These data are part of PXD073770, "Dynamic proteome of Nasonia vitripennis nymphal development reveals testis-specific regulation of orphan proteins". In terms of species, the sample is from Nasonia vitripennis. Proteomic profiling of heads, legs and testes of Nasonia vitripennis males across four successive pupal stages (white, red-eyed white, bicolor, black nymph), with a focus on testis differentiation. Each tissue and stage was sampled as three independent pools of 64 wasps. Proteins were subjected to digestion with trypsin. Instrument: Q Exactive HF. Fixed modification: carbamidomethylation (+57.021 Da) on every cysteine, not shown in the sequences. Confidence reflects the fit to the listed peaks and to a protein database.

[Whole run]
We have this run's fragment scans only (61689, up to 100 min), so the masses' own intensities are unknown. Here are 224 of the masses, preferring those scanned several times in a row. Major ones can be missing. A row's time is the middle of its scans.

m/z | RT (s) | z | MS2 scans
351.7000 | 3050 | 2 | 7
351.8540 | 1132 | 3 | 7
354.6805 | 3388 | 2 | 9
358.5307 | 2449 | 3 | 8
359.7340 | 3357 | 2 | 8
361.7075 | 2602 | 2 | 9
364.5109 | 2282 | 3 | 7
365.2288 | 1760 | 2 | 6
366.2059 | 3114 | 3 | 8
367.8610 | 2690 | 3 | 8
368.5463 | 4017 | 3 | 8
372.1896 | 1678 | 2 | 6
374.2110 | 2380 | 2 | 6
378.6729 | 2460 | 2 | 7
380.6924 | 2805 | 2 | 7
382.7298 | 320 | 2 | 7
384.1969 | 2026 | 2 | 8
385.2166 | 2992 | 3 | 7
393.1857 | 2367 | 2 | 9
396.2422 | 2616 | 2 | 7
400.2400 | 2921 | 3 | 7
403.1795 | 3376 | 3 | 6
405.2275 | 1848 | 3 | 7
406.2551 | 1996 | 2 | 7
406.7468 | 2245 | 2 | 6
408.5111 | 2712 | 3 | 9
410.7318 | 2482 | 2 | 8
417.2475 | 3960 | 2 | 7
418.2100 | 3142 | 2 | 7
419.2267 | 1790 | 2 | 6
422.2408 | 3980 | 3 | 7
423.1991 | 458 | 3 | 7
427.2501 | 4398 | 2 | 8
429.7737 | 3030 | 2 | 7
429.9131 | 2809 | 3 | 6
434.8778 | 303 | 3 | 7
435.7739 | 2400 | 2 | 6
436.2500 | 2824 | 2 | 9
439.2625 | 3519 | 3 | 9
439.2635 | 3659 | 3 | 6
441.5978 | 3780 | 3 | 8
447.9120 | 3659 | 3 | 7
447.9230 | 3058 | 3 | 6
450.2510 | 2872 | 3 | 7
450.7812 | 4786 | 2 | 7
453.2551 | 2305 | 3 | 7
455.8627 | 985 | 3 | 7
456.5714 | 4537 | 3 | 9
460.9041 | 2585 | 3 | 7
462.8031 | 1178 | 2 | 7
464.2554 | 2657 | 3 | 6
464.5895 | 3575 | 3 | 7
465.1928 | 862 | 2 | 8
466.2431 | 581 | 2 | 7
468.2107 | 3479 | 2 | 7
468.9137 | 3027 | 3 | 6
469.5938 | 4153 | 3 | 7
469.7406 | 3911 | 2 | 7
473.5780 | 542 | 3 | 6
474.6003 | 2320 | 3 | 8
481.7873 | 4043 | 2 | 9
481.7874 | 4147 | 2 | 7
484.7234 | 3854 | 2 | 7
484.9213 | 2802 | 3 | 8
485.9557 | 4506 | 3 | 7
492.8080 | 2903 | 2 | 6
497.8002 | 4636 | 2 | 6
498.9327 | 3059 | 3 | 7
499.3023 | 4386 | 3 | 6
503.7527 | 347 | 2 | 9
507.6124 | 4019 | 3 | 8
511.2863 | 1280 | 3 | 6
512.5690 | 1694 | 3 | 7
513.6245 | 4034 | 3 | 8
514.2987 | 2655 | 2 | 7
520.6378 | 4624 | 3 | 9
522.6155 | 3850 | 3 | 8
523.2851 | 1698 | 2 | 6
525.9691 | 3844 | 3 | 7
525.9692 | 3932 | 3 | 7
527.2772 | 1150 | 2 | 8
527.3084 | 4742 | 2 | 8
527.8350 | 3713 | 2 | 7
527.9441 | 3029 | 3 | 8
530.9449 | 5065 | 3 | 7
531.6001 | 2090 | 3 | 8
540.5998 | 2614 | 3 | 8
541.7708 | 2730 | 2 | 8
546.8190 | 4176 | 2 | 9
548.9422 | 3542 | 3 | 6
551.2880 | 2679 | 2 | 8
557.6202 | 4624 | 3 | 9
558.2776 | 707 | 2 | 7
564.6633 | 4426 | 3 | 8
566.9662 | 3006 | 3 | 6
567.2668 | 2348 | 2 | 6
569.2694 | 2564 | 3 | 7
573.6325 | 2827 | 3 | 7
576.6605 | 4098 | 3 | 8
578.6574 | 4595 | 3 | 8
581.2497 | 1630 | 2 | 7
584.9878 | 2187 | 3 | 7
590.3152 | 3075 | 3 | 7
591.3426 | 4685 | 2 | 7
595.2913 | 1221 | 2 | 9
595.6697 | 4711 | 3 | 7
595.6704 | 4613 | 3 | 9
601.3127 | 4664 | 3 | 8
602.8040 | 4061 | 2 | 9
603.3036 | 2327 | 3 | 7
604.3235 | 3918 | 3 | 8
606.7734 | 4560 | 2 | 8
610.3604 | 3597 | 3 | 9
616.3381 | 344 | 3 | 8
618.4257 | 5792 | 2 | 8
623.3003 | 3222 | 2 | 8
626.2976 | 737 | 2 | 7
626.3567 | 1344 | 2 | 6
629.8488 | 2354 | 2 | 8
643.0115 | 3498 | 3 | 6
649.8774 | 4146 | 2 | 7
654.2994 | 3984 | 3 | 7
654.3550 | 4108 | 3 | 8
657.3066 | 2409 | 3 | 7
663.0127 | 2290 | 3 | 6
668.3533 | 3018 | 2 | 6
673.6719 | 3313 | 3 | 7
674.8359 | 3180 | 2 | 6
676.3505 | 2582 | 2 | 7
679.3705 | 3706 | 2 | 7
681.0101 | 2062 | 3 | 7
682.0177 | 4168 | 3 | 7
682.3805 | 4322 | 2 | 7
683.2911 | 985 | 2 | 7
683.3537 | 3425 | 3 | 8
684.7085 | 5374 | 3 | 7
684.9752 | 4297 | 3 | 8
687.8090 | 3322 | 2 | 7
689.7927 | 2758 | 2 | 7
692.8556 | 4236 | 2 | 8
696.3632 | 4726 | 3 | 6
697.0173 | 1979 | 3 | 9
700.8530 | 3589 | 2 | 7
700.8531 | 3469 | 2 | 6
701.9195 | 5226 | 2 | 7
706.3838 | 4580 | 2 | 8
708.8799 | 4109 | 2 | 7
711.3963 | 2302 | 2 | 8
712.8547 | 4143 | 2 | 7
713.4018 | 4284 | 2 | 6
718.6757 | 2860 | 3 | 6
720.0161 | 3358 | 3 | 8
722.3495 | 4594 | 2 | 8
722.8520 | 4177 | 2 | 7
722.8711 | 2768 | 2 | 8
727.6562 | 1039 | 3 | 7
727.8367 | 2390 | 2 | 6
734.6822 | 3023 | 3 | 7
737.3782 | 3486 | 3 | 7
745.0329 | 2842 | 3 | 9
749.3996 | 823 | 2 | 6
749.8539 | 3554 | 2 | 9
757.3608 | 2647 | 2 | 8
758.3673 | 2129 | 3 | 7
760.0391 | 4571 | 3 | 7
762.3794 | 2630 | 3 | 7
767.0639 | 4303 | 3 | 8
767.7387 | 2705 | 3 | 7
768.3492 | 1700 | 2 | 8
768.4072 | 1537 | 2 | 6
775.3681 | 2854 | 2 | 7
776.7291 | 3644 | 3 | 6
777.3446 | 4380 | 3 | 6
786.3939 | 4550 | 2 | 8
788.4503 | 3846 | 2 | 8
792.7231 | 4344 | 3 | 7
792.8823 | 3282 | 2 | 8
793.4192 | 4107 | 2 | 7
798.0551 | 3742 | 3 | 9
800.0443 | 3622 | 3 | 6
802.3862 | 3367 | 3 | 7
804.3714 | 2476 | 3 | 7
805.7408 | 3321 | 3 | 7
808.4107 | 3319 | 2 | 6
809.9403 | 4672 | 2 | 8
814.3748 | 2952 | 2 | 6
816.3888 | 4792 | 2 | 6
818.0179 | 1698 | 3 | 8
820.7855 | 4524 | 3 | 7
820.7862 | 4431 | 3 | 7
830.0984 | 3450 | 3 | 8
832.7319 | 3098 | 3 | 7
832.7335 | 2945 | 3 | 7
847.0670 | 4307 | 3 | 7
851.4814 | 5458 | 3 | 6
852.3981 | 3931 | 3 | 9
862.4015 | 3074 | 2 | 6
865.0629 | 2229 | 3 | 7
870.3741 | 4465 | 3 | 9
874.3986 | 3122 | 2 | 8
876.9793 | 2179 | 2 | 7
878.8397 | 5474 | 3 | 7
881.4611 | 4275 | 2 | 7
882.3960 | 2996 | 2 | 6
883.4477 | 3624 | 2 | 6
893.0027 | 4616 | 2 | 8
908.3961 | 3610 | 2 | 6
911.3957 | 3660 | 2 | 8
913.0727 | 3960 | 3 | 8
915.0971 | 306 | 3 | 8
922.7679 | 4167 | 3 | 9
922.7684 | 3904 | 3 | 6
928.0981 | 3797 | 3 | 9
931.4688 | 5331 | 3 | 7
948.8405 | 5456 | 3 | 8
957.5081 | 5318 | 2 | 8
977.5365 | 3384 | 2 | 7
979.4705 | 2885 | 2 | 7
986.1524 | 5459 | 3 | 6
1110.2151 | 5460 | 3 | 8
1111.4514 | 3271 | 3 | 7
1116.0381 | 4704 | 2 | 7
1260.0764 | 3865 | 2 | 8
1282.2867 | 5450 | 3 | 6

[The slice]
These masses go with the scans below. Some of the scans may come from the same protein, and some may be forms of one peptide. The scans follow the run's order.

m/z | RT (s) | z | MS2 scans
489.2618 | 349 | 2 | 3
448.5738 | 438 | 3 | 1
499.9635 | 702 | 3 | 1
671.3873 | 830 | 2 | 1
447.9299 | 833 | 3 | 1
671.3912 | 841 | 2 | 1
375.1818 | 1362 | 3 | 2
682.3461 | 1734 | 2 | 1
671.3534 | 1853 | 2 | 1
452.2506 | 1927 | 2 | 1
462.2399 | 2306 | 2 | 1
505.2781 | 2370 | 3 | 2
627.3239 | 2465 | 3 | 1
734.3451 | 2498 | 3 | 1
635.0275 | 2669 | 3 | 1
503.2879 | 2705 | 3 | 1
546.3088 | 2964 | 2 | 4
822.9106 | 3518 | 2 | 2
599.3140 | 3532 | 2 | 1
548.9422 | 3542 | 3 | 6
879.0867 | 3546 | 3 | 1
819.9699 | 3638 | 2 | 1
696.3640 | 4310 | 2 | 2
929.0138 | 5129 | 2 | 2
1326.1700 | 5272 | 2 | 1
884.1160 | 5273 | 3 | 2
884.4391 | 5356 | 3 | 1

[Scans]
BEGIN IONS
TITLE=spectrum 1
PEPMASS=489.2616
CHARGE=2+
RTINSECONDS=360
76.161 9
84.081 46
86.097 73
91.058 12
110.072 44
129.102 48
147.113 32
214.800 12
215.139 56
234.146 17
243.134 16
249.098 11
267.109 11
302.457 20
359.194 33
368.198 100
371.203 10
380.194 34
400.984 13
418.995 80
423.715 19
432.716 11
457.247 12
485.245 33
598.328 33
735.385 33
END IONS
Assigned peaks:
imm. K-NH3: 84.081
imm. L/I: 86.097
imm. H: 110.072
y1-H2O: 129.102
y1: 147.113
a2: 215.139
y2: 234.146
b2: 243.134
internal-EH-H2O: 249.098
internal-EH: 267.109
y6-H2O^2: 359.194
y6^2: 368.198
y3: 371.203
b3: 380.194
y7-H2O^2: 423.715
y7^2: 432.716
y4: 485.245
y5: 598.328
y6: 735.385
ID: IEHLNHSK [99%]

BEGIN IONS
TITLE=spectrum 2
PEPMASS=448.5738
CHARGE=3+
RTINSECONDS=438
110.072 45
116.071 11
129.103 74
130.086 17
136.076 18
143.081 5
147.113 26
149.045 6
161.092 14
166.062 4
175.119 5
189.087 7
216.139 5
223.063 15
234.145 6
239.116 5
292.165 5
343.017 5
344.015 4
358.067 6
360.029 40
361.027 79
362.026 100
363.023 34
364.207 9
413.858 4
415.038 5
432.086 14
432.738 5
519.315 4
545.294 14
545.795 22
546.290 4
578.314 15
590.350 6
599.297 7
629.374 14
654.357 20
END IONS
Assigned peaks:
imm. H: 110.072
y1-H2O: 129.103
y1-NH3: 130.086
imm. Y: 136.076
y1: 147.113
a2: 161.092
b2: 189.087
y2: 234.145
y7^2: 364.207
y8^2: 432.738
y5: 519.315
y10^2: 578.314
y6: 590.350
b11^2: 599.297
ID: STYKHHAATLSK [99%]

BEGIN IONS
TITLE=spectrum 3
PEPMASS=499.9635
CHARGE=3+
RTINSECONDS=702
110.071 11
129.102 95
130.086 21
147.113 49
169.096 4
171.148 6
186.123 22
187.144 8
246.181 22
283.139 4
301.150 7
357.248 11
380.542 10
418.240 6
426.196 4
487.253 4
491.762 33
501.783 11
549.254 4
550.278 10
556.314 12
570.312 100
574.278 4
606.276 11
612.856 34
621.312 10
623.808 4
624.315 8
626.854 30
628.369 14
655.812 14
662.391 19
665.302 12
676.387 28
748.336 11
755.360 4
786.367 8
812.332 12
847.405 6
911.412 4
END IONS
Assigned peaks:
imm. H: 110.071
y1-H2O: 129.102
y1-NH3: 130.086
y1: 147.113
y2: 246.181
b9^2: 501.783
b10^2: 570.312
b11^2: 626.854
b12^2: 676.387
ID: RQPAQPRPAHIVK [85%]

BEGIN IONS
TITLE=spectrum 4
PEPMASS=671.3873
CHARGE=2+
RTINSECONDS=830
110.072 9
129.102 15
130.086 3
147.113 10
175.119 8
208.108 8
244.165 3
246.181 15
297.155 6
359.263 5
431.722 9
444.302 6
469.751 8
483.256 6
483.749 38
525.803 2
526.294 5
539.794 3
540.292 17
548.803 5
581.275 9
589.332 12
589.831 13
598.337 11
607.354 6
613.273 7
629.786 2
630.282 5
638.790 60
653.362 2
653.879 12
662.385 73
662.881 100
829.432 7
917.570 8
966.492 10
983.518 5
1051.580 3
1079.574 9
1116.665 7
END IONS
Relative to scan 3, this peptide measures about 156.11 Da lighter. The peaks in common include scan 3's y1 and y2. Shifted by that mass, divided by the ion's charge: that scan's b11^2 to 548.803 (b10^2 here), b12^2 to 598.337 (b11^2 here).
Assigned peaks:
imm. H: 110.072
y1-H2O: 129.102
y1-NH3: 130.086
y1: 147.113
b2-H2O: 208.108
y2: 246.181
b3: 297.155
y3: 359.263
b9-H2O^2: 483.256
b9-NH3^2: 483.749
b10-H2O^2: 539.794
b10-NH3^2: 540.292
b10^2: 548.803
b11-H2O^2: 589.332
b11-NH3^2: 589.831
b11^2: 598.337
y11^2: 607.354
p-H2O^2: 662.385
p-NH3^2: 662.881
b8-NH3: 829.432
y8: 917.570
b9-NH3: 966.492
b9: 983.518
b10-NH3: 1079.574
y10: 1116.665
ID: QPAQPRPAHIVK [90%]

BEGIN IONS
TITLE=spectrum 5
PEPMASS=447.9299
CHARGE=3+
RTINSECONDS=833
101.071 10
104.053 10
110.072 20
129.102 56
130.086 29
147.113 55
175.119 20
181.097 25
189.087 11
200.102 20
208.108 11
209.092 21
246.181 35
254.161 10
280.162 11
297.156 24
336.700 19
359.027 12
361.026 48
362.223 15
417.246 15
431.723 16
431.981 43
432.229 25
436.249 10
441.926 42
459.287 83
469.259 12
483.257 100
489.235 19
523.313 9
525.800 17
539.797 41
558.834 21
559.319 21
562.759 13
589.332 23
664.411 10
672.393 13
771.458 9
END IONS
The same neutral mass as scan 4, at another charge and at about the same time. The peaks in common include that scan's b3, y1 and y2.
Assigned peaks:
a1: 101.071
imm. H: 110.072
y1-H2O: 129.102
y1-NH3: 130.086
y1: 147.113
internal-AQ: 200.102
b2-H2O: 208.108
b2-NH3: 209.092
y2: 246.181
internal-PR: 254.161
b3: 297.156
p-H2O^3: 441.926
y8^2: 459.287
b9-H2O^2: 483.257
y9^2: 523.313
b10-H2O^2: 539.797
y10^2: 558.834
b11-H2O^2: 589.332
y6: 664.411
internal-PRPAHI: 672.393
ID: QPAQPRPAHIVK [99%]

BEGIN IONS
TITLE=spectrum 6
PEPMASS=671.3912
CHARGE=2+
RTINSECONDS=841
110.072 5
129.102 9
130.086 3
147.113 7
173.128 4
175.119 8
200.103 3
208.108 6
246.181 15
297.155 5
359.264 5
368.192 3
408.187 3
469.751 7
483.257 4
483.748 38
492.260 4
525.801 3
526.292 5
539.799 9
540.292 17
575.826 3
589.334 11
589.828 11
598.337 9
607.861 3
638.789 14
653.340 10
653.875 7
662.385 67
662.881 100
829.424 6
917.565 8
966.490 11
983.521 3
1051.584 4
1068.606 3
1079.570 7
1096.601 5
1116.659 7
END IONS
Same neutral mass as scan 5, in a different charge state and at about the same time. The peaks in common include that scan's b3, y1 and y2.
Assigned peaks:
imm. H: 110.072
y1-H2O: 129.102
y1-NH3: 130.086
y1: 147.113
internal-AQ: 200.103
b2-H2O: 208.108
y2: 246.181
b3: 297.155
y3: 359.264
b4-NH3: 408.187
b9-H2O^2: 483.257
b9-NH3^2: 483.748
b9^2: 492.260
b10-H2O^2: 539.799
b10-NH3^2: 540.292
b11-H2O^2: 589.334
b11-NH3^2: 589.828
b11^2: 598.337
p-H2O^2: 662.385
p-NH3^2: 662.881
b8-NH3: 829.424
y8: 917.565
b9-NH3: 966.490
b9: 983.521
a10: 1068.606
b10-NH3: 1079.570
b10: 1096.601
y10: 1116.659
ID: QPAQPRPAHIVK [99%]

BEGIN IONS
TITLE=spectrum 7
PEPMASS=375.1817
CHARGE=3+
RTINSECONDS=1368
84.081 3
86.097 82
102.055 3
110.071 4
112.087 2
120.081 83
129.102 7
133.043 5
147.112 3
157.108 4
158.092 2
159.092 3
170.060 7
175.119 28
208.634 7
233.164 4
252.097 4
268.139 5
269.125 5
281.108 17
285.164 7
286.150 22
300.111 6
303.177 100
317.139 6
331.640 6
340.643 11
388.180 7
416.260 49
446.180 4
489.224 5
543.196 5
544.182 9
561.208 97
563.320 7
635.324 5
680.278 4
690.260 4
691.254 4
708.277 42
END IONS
Assigned peaks:
imm. L/I: 86.097
imm. E: 102.055
imm. R-NH3: 112.087
imm. F: 120.081
a1: 133.043
y1-H2O: 157.108
y1-NH3: 158.092
y1: 175.119
y3^2: 208.634
b4^2: 281.108
y2-H2O: 285.164
y2-NH3: 286.150
b2-NH3: 300.111
y2: 303.177
b2: 317.139
y3: 416.260
b3: 446.180
b4-H2O: 543.196
b4-NH3: 544.182
b4: 561.208
a5: 680.278
b5-H2O: 690.260
b5-NH3: 691.254
b5: 708.277
ID: CREDFIQR [99%]

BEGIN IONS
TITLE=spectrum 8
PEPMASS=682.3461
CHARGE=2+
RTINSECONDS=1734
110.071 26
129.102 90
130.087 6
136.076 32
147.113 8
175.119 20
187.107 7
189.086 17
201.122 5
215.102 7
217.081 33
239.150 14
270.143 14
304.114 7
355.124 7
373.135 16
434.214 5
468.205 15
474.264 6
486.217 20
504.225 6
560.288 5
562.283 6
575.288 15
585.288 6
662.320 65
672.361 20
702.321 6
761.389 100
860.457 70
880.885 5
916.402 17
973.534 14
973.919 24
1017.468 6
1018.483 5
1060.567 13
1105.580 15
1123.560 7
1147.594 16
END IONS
Assigned peaks:
y1: 175.119
internal-VS: 187.107
a2: 189.086
internal-SL: 201.122
b2: 217.081
b3: 304.114
b4-H2O: 373.135
b5-H2O: 486.217
b5: 504.225
y5: 575.288
b6-H2O: 585.288
y6: 662.320
y7: 761.389
y8: 860.457
y9: 973.534
y10: 1060.567
y11: 1147.594
ID: SESSLVVSNANTR [99%]

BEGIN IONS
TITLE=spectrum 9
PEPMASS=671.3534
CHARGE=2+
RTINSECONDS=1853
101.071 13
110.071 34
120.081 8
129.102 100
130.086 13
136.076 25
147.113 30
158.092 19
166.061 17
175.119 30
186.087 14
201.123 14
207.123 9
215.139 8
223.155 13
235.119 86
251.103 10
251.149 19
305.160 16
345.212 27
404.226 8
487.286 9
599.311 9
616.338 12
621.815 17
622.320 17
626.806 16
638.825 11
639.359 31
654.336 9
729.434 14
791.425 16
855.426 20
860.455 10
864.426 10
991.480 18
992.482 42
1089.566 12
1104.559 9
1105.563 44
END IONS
Assigned peaks:
y1-H2O: 129.102
y1-NH3: 130.086
imm. Y: 136.076
y1: 147.113
b5: 487.286
p-CH4SO^2: 639.359
y7-CH4SO: 791.425
y7: 855.426
ID: KSGTLPLSTYM[Oxidation]K [60%]

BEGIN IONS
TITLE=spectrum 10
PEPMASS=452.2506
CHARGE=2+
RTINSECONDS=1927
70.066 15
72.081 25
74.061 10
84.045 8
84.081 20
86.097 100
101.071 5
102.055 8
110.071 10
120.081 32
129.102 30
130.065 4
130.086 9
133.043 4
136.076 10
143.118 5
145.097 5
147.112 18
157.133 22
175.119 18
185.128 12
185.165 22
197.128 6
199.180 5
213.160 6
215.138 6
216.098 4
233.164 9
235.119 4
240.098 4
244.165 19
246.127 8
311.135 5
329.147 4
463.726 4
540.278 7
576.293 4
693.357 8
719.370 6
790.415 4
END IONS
Assigned peaks:
imm. P: 70.066
imm. E-H2O: 84.045
imm. K-NH3: 84.081
imm. L/I: 86.097
imm. Q: 101.071
imm. E: 102.055
imm. F: 120.081
y1-H2O: 129.102
y1-NH3: 130.086
y1: 147.112
a2: 157.133
b2: 185.128
y2: 244.165
internal-AEQ-H2O: 311.135
internal-AEQ: 329.147
y6: 719.370
y7: 790.415
ID: LAEQAFPK [99%]

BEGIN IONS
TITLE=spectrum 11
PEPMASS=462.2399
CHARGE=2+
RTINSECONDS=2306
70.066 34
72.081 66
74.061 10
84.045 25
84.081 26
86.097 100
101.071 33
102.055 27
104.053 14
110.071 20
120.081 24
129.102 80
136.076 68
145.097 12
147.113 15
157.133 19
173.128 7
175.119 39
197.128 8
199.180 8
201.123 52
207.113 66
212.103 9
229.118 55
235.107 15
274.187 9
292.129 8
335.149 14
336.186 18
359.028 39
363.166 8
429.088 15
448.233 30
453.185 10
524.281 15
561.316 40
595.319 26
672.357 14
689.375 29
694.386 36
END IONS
Assigned peaks:
imm. Q-NH3: 84.045
imm. L/I: 86.097
imm. Q: 101.071
imm. Y: 136.076
y1: 175.119
a2: 207.113
b2: 235.107
y2: 335.149
b3: 363.166
y3: 448.233
y4: 561.316
y5: 689.375
ID: AYQILCR [99%]

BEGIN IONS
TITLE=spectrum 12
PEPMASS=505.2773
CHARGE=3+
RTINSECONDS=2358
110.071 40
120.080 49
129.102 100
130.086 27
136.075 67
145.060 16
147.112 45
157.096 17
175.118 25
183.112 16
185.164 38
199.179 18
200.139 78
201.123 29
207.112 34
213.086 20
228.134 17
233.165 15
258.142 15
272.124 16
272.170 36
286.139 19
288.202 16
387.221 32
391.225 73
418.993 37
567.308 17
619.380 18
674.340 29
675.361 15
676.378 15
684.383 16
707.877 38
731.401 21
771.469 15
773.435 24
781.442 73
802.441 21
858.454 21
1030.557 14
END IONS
Assigned peaks:
a2: 129.102
y1-NH3: 130.086
y1: 147.112
b2: 157.096
internal-GAV: 228.134
y2-NH3: 258.142
b3: 272.124
internal-GDI: 286.139
y7: 674.340
b14-H2O^2: 675.361
y14^2: 707.877
y8: 802.441
y10: 1030.557
ID: VGDIVDIKGN[Deamidated]GAVQK [75%] / VGDIVDIKGNGAVQ[Deamidated]K [10%]

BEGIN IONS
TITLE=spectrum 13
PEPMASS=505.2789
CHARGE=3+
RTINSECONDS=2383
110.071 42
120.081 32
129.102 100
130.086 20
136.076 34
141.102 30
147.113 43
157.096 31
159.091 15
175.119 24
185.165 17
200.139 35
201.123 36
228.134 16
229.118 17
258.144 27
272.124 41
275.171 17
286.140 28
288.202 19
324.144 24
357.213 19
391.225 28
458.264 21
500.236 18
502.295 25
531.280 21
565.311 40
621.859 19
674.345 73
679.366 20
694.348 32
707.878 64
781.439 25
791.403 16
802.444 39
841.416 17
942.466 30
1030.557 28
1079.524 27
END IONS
Assigned peaks:
a2: 129.102
y1-NH3: 130.086
y1: 147.113
b2: 157.096
internal-VQ-CO: 200.139
internal-DI-CO: 201.123
internal-VQ: 228.134
internal-DI: 229.118
y2-NH3: 258.144
b3: 272.124
y2: 275.171
internal-GDI: 286.140
y3-NH3: 357.213
y9^2: 458.264
y5: 502.295
y11^2: 565.311
y12^2: 621.859
y7: 674.345
y13^2: 679.366
y14^2: 707.878
y8: 802.444
y10: 1030.557
ID: VGDIVDIKGN[Deamidated]GAVQK [95%]

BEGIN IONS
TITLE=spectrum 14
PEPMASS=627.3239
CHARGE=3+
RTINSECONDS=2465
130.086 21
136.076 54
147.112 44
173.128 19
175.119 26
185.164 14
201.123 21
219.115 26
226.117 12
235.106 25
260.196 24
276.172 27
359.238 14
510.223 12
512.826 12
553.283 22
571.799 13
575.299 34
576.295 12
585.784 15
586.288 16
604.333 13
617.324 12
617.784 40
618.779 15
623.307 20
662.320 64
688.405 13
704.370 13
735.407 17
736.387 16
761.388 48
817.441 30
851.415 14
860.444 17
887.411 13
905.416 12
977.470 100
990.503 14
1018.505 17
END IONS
Assigned peaks:
y1: 175.119
y2: 276.172
y5: 575.299
y6: 662.320
y7: 761.388
y8: 860.444
b9-H2O: 887.411
b9: 905.416
a10: 990.503
b10: 1018.505
ID: DSALKSESSLVVSNANTR via the M+2 peak [90%]

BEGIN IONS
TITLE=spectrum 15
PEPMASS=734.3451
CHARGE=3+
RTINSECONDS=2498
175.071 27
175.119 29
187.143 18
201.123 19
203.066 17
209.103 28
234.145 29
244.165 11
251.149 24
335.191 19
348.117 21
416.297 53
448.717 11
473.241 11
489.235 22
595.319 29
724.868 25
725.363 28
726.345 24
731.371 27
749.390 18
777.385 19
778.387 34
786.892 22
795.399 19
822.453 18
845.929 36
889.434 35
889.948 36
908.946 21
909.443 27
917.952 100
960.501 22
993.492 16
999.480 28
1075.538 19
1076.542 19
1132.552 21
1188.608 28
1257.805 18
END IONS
Assigned peaks:
a2: 175.071
b2: 203.066
b3-H2O: 348.117
y3: 416.297
y12^2: 731.371
y13-NH3^2: 786.892
y13^2: 795.399
y14^2: 845.929
y15^2: 889.434
y16-H2O^2: 908.946
y16-NH3^2: 909.443
y16^2: 917.952
y8: 960.501
y17^2: 999.480
y9: 1075.538
y9+i: 1076.542
y10: 1188.608
ID: DSYGSTQCIIDDDKADLRK via the M+1 peak [99%]

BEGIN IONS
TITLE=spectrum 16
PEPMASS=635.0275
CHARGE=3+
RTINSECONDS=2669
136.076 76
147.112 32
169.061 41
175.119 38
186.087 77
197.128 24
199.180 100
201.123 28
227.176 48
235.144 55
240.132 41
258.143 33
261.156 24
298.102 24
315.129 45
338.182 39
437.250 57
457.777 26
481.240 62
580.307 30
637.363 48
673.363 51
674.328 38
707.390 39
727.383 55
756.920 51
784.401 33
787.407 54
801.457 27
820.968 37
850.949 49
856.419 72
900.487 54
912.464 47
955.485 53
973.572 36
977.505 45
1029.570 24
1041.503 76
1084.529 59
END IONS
Assigned peaks:
imm. Y: 136.076
y1: 147.112
a2: 235.144
y2-NH3: 258.143
y9^2: 457.777
y7: 673.363
y14^2: 707.390
y15^2: 756.920
y8: 801.457
y16^2: 820.968
y10: 1029.570
ID: VYKVGDIVDIKGNGAVQK [90%]
Further peaks fit a co-eluting peptide: GQEVEFVGYNK [z=2] - b2 186.087, y2 261.156, b3 315.129, y4 481.240, y5 580.307, y6 727.383, y7 856.419, y8 955.485, y9 1084.529

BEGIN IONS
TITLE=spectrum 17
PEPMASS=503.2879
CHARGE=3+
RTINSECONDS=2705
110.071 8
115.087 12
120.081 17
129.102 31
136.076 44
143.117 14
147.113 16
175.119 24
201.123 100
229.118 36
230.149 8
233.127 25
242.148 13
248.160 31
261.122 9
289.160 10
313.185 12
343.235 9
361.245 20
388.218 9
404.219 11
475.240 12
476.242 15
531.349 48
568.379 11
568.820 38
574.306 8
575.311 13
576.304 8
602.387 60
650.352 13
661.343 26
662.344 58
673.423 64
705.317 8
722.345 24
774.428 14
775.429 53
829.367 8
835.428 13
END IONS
Assigned peaks:
y1-H2O: 129.102
imm. Y: 136.076
y1: 147.113
y2-H2O: 230.149
internal-GLA: 242.148
y2: 248.160
internal-GLAA: 313.185
y3-H2O: 343.235
y3: 361.245
y5: 531.349
b12^2: 574.306
y6: 602.387
y7: 673.423
b7-NH3: 705.317
b7: 722.345
b8: 835.428
ID: ANKTSYGLAAGIITK [99%]

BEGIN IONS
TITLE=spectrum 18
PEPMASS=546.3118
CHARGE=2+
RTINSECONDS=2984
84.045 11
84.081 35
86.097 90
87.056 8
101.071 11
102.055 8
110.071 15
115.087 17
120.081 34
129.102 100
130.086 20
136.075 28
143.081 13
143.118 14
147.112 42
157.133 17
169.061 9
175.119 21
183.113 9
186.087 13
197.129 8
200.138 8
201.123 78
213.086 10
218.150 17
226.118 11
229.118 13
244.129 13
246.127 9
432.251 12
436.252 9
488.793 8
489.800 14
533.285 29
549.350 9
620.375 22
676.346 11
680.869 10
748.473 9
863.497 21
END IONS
Assigned peaks:
imm. K-NH3: 84.081
imm. L/I: 86.097
imm. F: 120.081
y1-H2O: 129.102
y1-NH3: 130.086
y1: 147.112
y2-H2O: 200.138
a2: 201.123
y2: 218.150
b2: 229.118
internal-DK: 244.129
y8^2: 432.251
y4: 436.252
y9^2: 488.793
y6: 620.375
y7: 748.473
y8: 863.497
ID: DIDKALAFAK [90%]

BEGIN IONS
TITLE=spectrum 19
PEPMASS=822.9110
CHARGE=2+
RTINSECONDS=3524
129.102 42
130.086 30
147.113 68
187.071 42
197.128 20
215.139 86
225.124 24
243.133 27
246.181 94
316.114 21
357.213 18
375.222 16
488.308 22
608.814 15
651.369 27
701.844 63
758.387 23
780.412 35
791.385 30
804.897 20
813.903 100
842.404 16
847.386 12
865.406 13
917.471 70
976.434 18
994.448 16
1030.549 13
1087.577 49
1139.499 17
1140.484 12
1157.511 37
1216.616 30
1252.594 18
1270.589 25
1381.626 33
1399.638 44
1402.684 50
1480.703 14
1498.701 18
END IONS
Assigned peaks:
y1-H2O: 129.102
y1-NH3: 130.086
y1: 147.113
internal-GE: 187.071
a2: 215.139
b2-H2O: 225.124
b2: 243.133
y2: 246.181
internal-GEE: 316.114
y3-H2O: 357.213
y3: 375.222
y4: 488.308
y10^2: 608.814
y5: 651.369
y12^2: 701.844
y13^2: 758.387
y6: 780.412
p-H2O^2: 813.903
b8-H2O: 847.386
b8: 865.406
y7: 917.471
b9-H2O: 976.434
b9: 994.448
y8: 1030.549
y9: 1087.577
b10-H2O: 1139.499
b10: 1157.511
y10: 1216.616
b11-H2O: 1252.594
b11: 1270.589
b12-H2O: 1381.626
b12: 1399.638
y12: 1402.684
b13-H2O: 1480.703
b13: 1498.701
ID: ELGEEGLHEYLEVK [99%]

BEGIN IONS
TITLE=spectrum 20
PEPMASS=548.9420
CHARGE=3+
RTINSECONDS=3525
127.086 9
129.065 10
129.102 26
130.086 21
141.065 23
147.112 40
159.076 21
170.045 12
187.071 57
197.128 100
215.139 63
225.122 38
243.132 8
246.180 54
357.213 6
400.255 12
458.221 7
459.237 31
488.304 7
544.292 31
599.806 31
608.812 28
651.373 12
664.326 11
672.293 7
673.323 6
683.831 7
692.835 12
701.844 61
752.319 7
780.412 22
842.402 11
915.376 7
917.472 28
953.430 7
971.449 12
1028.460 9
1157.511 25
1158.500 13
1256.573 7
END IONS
The same neutral mass as scan 19, at another charge and at about the same time. Shared peaks include scan 19's y1, y2, y4, y5, y6, y7, y10^2 and y12^2.
Assigned peaks:
y1-H2O: 129.102
y1-NH3: 130.086
y1: 147.112
internal-GE-CO: 159.076
internal-GE: 187.071
a2: 215.139
b2-H2O: 225.122
b2: 243.132
y2: 246.180
y3-H2O: 357.213
y7^2: 459.237
y4: 488.304
y9^2: 544.292
y10-H2O^2: 599.806
y10^2: 608.812
y5: 651.373
y11-H2O^2: 664.326
y12-H2O^2: 692.835
y12^2: 701.844
y6: 780.412
y7: 917.472
b10: 1157.511
ID: ELGEEGLHEYLEVK [99%]

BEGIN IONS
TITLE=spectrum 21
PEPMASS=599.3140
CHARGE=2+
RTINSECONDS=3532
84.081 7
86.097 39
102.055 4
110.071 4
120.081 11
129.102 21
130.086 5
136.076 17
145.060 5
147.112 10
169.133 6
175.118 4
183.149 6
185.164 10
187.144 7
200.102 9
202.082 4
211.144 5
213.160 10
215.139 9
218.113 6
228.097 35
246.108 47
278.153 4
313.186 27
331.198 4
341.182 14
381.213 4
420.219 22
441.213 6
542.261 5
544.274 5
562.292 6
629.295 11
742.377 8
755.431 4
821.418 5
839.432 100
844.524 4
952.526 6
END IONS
Assigned peaks:
imm. K-NH3: 84.081
imm. L/I: 86.097
y1-H2O: 129.102
y1-NH3: 130.086
imm. Y: 136.076
b2: 145.060
y1: 147.112
internal-LP-CO: 183.149
internal-TL-CO: 187.144
internal-LP: 211.144
internal-TL: 215.139
a3: 218.113
b3-H2O: 228.097
b3: 246.108
y2: 278.153
b4-H2O: 341.182
y7^2: 420.219
y3: 441.213
y4: 542.261
y5: 629.295
y6: 742.377
y7-H2O: 821.418
y7: 839.432
ID: SGTLPLSTYMK [99%]

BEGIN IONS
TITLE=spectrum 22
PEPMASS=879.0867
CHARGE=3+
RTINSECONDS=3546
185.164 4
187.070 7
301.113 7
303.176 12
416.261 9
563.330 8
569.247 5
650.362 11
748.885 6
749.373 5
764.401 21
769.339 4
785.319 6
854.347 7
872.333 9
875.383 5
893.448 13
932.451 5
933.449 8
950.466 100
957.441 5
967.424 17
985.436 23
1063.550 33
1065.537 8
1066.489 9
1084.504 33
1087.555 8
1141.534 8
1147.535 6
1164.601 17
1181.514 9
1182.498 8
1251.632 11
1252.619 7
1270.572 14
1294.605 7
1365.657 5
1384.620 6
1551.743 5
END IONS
Assigned peaks:
internal-GE: 187.070
internal-GEN: 301.113
y2: 303.176
y3: 416.261
y4: 563.330
b5: 569.247
y5: 650.362
y6: 764.401
b7: 785.319
b8-H2O: 854.347
y7: 893.448
y8-H2O: 932.451
y8-NH3: 933.449
y8: 950.466
a9: 957.441
b9-H2O: 967.424
b9: 985.436
y9: 1063.550
b10-H2O: 1066.489
b10: 1084.504
b11: 1141.534
y10: 1164.601
y11: 1251.632
b12: 1270.572
y12: 1365.657
b13: 1384.620
y14: 1551.743
ID: GCTLHSESIVGENSTLGENSFIQR [99%]

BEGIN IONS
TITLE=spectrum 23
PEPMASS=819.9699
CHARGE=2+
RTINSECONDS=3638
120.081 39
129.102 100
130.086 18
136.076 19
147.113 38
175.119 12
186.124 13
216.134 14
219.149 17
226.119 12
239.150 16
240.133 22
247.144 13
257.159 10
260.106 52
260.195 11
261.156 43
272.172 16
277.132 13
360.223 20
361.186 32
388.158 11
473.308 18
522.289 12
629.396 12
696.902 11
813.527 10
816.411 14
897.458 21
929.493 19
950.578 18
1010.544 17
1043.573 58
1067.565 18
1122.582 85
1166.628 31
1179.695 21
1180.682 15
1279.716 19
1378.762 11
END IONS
Assigned peaks:
imm. F: 120.081
y1-H2O: 129.102
y1-NH3: 130.086
y1: 147.113
a2: 219.149
b2: 247.144
y2: 261.156
y3: 360.223
b3: 361.186
y4: 473.308
y6: 629.396
y13^2: 696.902
y8: 813.527
b8: 897.458
y9: 950.578
b9: 1010.544
b10: 1067.565
b11: 1166.628
y11: 1179.695
b12: 1279.716
ID: VFNVTQHALGVIVNK [99%]

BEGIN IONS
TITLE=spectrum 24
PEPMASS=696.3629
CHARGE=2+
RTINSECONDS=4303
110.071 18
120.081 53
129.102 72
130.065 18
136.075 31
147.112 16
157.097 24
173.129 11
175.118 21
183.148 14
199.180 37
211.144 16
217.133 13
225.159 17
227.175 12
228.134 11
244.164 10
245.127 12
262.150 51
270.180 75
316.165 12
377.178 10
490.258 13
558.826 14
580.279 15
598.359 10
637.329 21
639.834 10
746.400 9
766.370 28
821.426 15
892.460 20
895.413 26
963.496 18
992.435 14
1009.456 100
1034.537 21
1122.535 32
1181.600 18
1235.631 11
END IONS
Assigned peaks:
imm. F: 120.081
a2: 129.102
b2: 157.097
y1: 175.118
internal-LI-CO: 199.180
internal-LI: 227.175
internal-IN: 228.134
y2-NH3: 245.127
y2: 262.150
b3: 270.180
y3: 377.178
y4: 490.258
y5: 637.329
y6: 766.370
y7: 895.413
y8-NH3: 992.435
y8: 1009.456
y9: 1122.535
y10: 1235.631
ID: GVLINEEFLDSR [99%]

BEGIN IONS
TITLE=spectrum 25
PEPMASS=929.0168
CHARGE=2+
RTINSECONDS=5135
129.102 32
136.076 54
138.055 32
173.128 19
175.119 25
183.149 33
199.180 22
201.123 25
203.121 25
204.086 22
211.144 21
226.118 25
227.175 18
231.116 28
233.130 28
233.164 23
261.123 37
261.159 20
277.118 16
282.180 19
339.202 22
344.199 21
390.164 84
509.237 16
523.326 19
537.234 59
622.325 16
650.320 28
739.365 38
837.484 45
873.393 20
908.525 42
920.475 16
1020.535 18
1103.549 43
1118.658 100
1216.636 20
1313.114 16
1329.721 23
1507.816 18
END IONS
Assigned peaks:
imm. Y: 136.076
internal-LAP: 282.180
internal-PQL: 339.202
internal-PYE: 390.164
internal-PQLLA: 523.326
internal-PYEF: 537.234
internal-PYEFI: 650.320
y6: 739.365
b8: 837.484
b9: 908.525
y9: 1020.535
b11: 1118.658
b14: 1507.816
ID: GKEAPQLLAPIPYEFIA [90%]

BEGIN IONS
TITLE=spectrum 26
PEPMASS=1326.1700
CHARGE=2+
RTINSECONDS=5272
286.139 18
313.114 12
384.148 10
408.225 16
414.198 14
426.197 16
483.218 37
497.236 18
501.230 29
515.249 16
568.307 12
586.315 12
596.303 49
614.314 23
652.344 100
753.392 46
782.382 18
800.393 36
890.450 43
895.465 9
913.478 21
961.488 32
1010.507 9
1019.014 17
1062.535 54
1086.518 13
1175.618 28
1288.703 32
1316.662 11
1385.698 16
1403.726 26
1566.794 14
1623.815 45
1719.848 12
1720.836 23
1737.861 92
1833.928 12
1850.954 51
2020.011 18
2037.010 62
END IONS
Assigned peaks:
b3: 286.139
y4: 408.225
b5: 414.198
b6-H2O: 483.218
b6: 501.230
a7: 586.315
b7-H2O: 596.303
b7: 614.314
y6: 652.344
y7: 753.392
b8-H2O: 782.382
b8: 800.393
y8: 890.450
b9-H2O: 895.465
b9: 913.478
y9: 961.488
y18^2: 1019.014
y10: 1062.535
y11: 1175.618
y12: 1288.703
p-H2O^2: 1316.662
y13: 1403.726
y14: 1566.794
y15: 1623.815
y16-H2O: 1719.848
y16-NH3: 1720.836
y16: 1737.861
y17-NH3: 1833.928
y17: 1850.954
y18-NH3: 2020.011
y18: 2037.010
ID: AVDAGSIWINGYDLLTAHTPFGGFK via the M+1 peak [99%]

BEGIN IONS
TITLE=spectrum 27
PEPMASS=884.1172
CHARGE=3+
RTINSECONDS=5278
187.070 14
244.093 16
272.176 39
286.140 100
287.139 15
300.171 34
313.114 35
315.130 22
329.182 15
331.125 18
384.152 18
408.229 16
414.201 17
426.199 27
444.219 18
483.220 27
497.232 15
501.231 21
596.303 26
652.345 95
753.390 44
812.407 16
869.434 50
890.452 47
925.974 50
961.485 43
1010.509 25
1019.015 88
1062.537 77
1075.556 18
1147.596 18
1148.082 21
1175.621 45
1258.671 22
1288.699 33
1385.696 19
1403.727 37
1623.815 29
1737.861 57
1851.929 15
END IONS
Assigned peaks:
internal-DA: 187.070
internal-DAG: 244.093
internal-IW-CO: 272.176
b3: 286.140
internal-IW: 300.171
internal-AGSI: 329.182
internal-DAGS: 331.125
y4: 408.229
b5: 414.201
b6-H2O: 483.220
b6: 501.231
b7-H2O: 596.303
y6: 652.345
y7: 753.390
y15^2: 812.407
y16^2: 869.434
y8: 890.452
y17^2: 925.974
y9: 961.485
y18^2: 1019.015
y10: 1062.537
y19^2: 1075.556
y11: 1175.621
y12: 1288.699
y13: 1403.727
y15: 1623.815
y16: 1737.861
ID: AVDAGSIWINGYDLLTAHTPFGGFK [99%]

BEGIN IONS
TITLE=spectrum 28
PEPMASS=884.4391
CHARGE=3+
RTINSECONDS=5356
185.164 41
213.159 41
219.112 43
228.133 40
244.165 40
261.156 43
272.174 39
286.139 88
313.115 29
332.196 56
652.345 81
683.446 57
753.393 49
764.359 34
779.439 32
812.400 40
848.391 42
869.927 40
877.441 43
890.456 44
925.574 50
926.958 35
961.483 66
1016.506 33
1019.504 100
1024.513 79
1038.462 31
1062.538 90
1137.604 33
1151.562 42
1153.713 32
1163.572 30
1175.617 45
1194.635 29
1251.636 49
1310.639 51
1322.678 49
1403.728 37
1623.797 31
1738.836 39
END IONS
Against scan 27, the neutral mass is about 0.97 Da heavier. The peaks in common include that scan's y7, y8, y9, y10, y11, y13, y15 and y15^2. Shifted by that mass, divided by the ion's charge: scan 27's y16 to 1738.836, y16^2 to 869.927, y18^2 to 1019.504.
Assigned peaks:
b3: 286.139
y6: 652.345
y7: 753.393
y15^2: 812.400
y16^2: 869.927
y8: 890.456
y9: 961.483
y18^2: 1019.504
y10: 1062.538
y11: 1175.617
y13: 1403.728
y15: 1623.797
y16: 1738.836
ID: AVDAGSIWIN[Deamidated]GYDLLTAHTPFGGFK [90%]

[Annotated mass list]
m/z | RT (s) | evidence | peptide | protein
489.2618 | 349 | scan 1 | IEHLNHSK | Large ribosomal subunit protein eL21 (A0A7M7LK22)
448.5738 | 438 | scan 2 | STYKHHAATLSK | Translation initiation factor eIF2B subunit epsilon (A0A7M7GI76)
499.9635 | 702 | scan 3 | RQPAQPRPAHIVK | Large ribosomal subunit protein eL21 (A0A7M7LK22)
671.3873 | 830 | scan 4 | QPAQPRPAHIVK | Large ribosomal subunit protein eL21 (A0A7M7LK22)
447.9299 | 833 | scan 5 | QPAQPRPAHIVK | Large ribosomal subunit protein eL21 (A0A7M7LK22)
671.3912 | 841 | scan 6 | QPAQPRPAHIVK | Large ribosomal subunit protein eL21 (A0A7M7LK22)
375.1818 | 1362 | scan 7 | CREDFIQR | Large ribosomal subunit protein eL21 (A0A7M7LK22)
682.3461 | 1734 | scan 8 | SESSLVVSNANTR | Translation initiation factor eIF2B subunit epsilon (A0A7M7GI76)
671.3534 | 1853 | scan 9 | KSGTLPLSTYM[Oxidation]K (uncertain) | Large ribosomal subunit protein eL21 (A0A7M7LK22), if the peptide is right
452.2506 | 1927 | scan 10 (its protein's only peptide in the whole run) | LAEQAFPK | Aminoacyl-transfer RNA synthetases class-II family profile domain-containing protein (A0A7M7G5B3) (rests on one peptide)
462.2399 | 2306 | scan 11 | AYQILCR | Translation initiation factor eIF2B subunit epsilon (A0A7M7GI76)
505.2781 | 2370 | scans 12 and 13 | VGDIVDIKGN[Deamidated]GAVQK | Large ribosomal subunit protein eL21 (A0A7M7LK22)
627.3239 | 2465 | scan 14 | DSALKSESSLVVSNANTR via the M+2 peak | Translation initiation factor eIF2B subunit epsilon (A0A7M7GI76)
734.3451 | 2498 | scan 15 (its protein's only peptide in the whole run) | DSYGSTQCIIDDDKADLRK via the M+1 peak | Aminoacyl-transfer RNA synthetases class-II family profile domain-containing protein (A0A7M7G5B3) (rests on one peptide)
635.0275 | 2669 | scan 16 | VYKVGDIVDIKGNGAVQK | Large ribosomal subunit protein eL21 (A0A7M7LK22)
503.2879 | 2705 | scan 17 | ANKTSYGLAAGIITK | Aldehyde dehydrogenase domain-containing protein (A0A7M7QWC3)
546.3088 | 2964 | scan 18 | DIDKALAFAK | Aldehyde dehydrogenase domain-containing protein (A0A7M7QWC3)
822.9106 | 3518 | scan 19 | ELGEEGLHEYLEVK | Aldehyde dehydrogenase domain-containing protein (A0A7M7QWC3)
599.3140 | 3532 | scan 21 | SGTLPLSTYMK | Large ribosomal subunit protein eL21 (A0A7M7LK22)
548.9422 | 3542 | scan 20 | ELGEEGLHEYLEVK | Aldehyde dehydrogenase domain-containing protein (A0A7M7QWC3)
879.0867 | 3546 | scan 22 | GCTLHSESIVGENSTLGENSFIQR | Translation initiation factor eIF2B subunit epsilon (A0A7M7GI76)
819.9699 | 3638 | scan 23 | VFNVTQHALGVIVNK | Large ribosomal subunit protein eL21 (A0A7M7LK22)
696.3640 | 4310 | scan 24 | GVLINEEFLDSR | Translation initiation factor eIF2B subunit epsilon (A0A7M7GI76)
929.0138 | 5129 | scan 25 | GKEAPQLLAPIPYEFIA | Large ribosomal subunit protein eL21 (A0A7M7LK22)
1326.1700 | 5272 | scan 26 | AVDAGSIWINGYDLLTAHTPFGGFK via the M+1 peak | Aldehyde dehydrogenase domain-containing protein (A0A7M7QWC3)
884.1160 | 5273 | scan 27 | AVDAGSIWINGYDLLTAHTPFGGFK | Aldehyde dehydrogenase domain-containing protein (A0A7M7QWC3)
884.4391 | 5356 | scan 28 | AVDAGSIWIN[Deamidated]GYDLLTAHTPFGGFK | Aldehyde dehydrogenase domain-containing protein (A0A7M7QWC3)

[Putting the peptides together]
- Scans 1, 3, 4, 5, 6, 7, 12, 13, 16, 21, 23 and 25: 9 peptides of Large ribosomal subunit protein eL21 (100115144, A0A7M7LK22). These scans cover residues 22-50, 64-78, 93-108 and 130-159 of its 159 residues. Scan 9 may belong here too.
- Scans 2, 8, 11, 14, 22 and 24: 6 peptides of Translation initiation factor eIF2B subunit epsilon (100124261, A0A7M7GI76). These scans cover residues 168-185, 250-261, 281-287 and 315-350 of its 688 residues.
- Scans 10 and 15: 2 peptides of Aminoacyl-transfer RNA synthetases class-II family profile domain-containing protein (A0A7M7G5B3). These scans cover residues 102-120 and 400-407 of its 649 residues.
- Scans 17, 18, 19, 20, 26, 27 and 28: 4 peptides of Aldehyde dehydrogenase domain-containing protein (A0A7M7QWC3). These scans cover residues 410-459 and 466-479 of its 487 residues.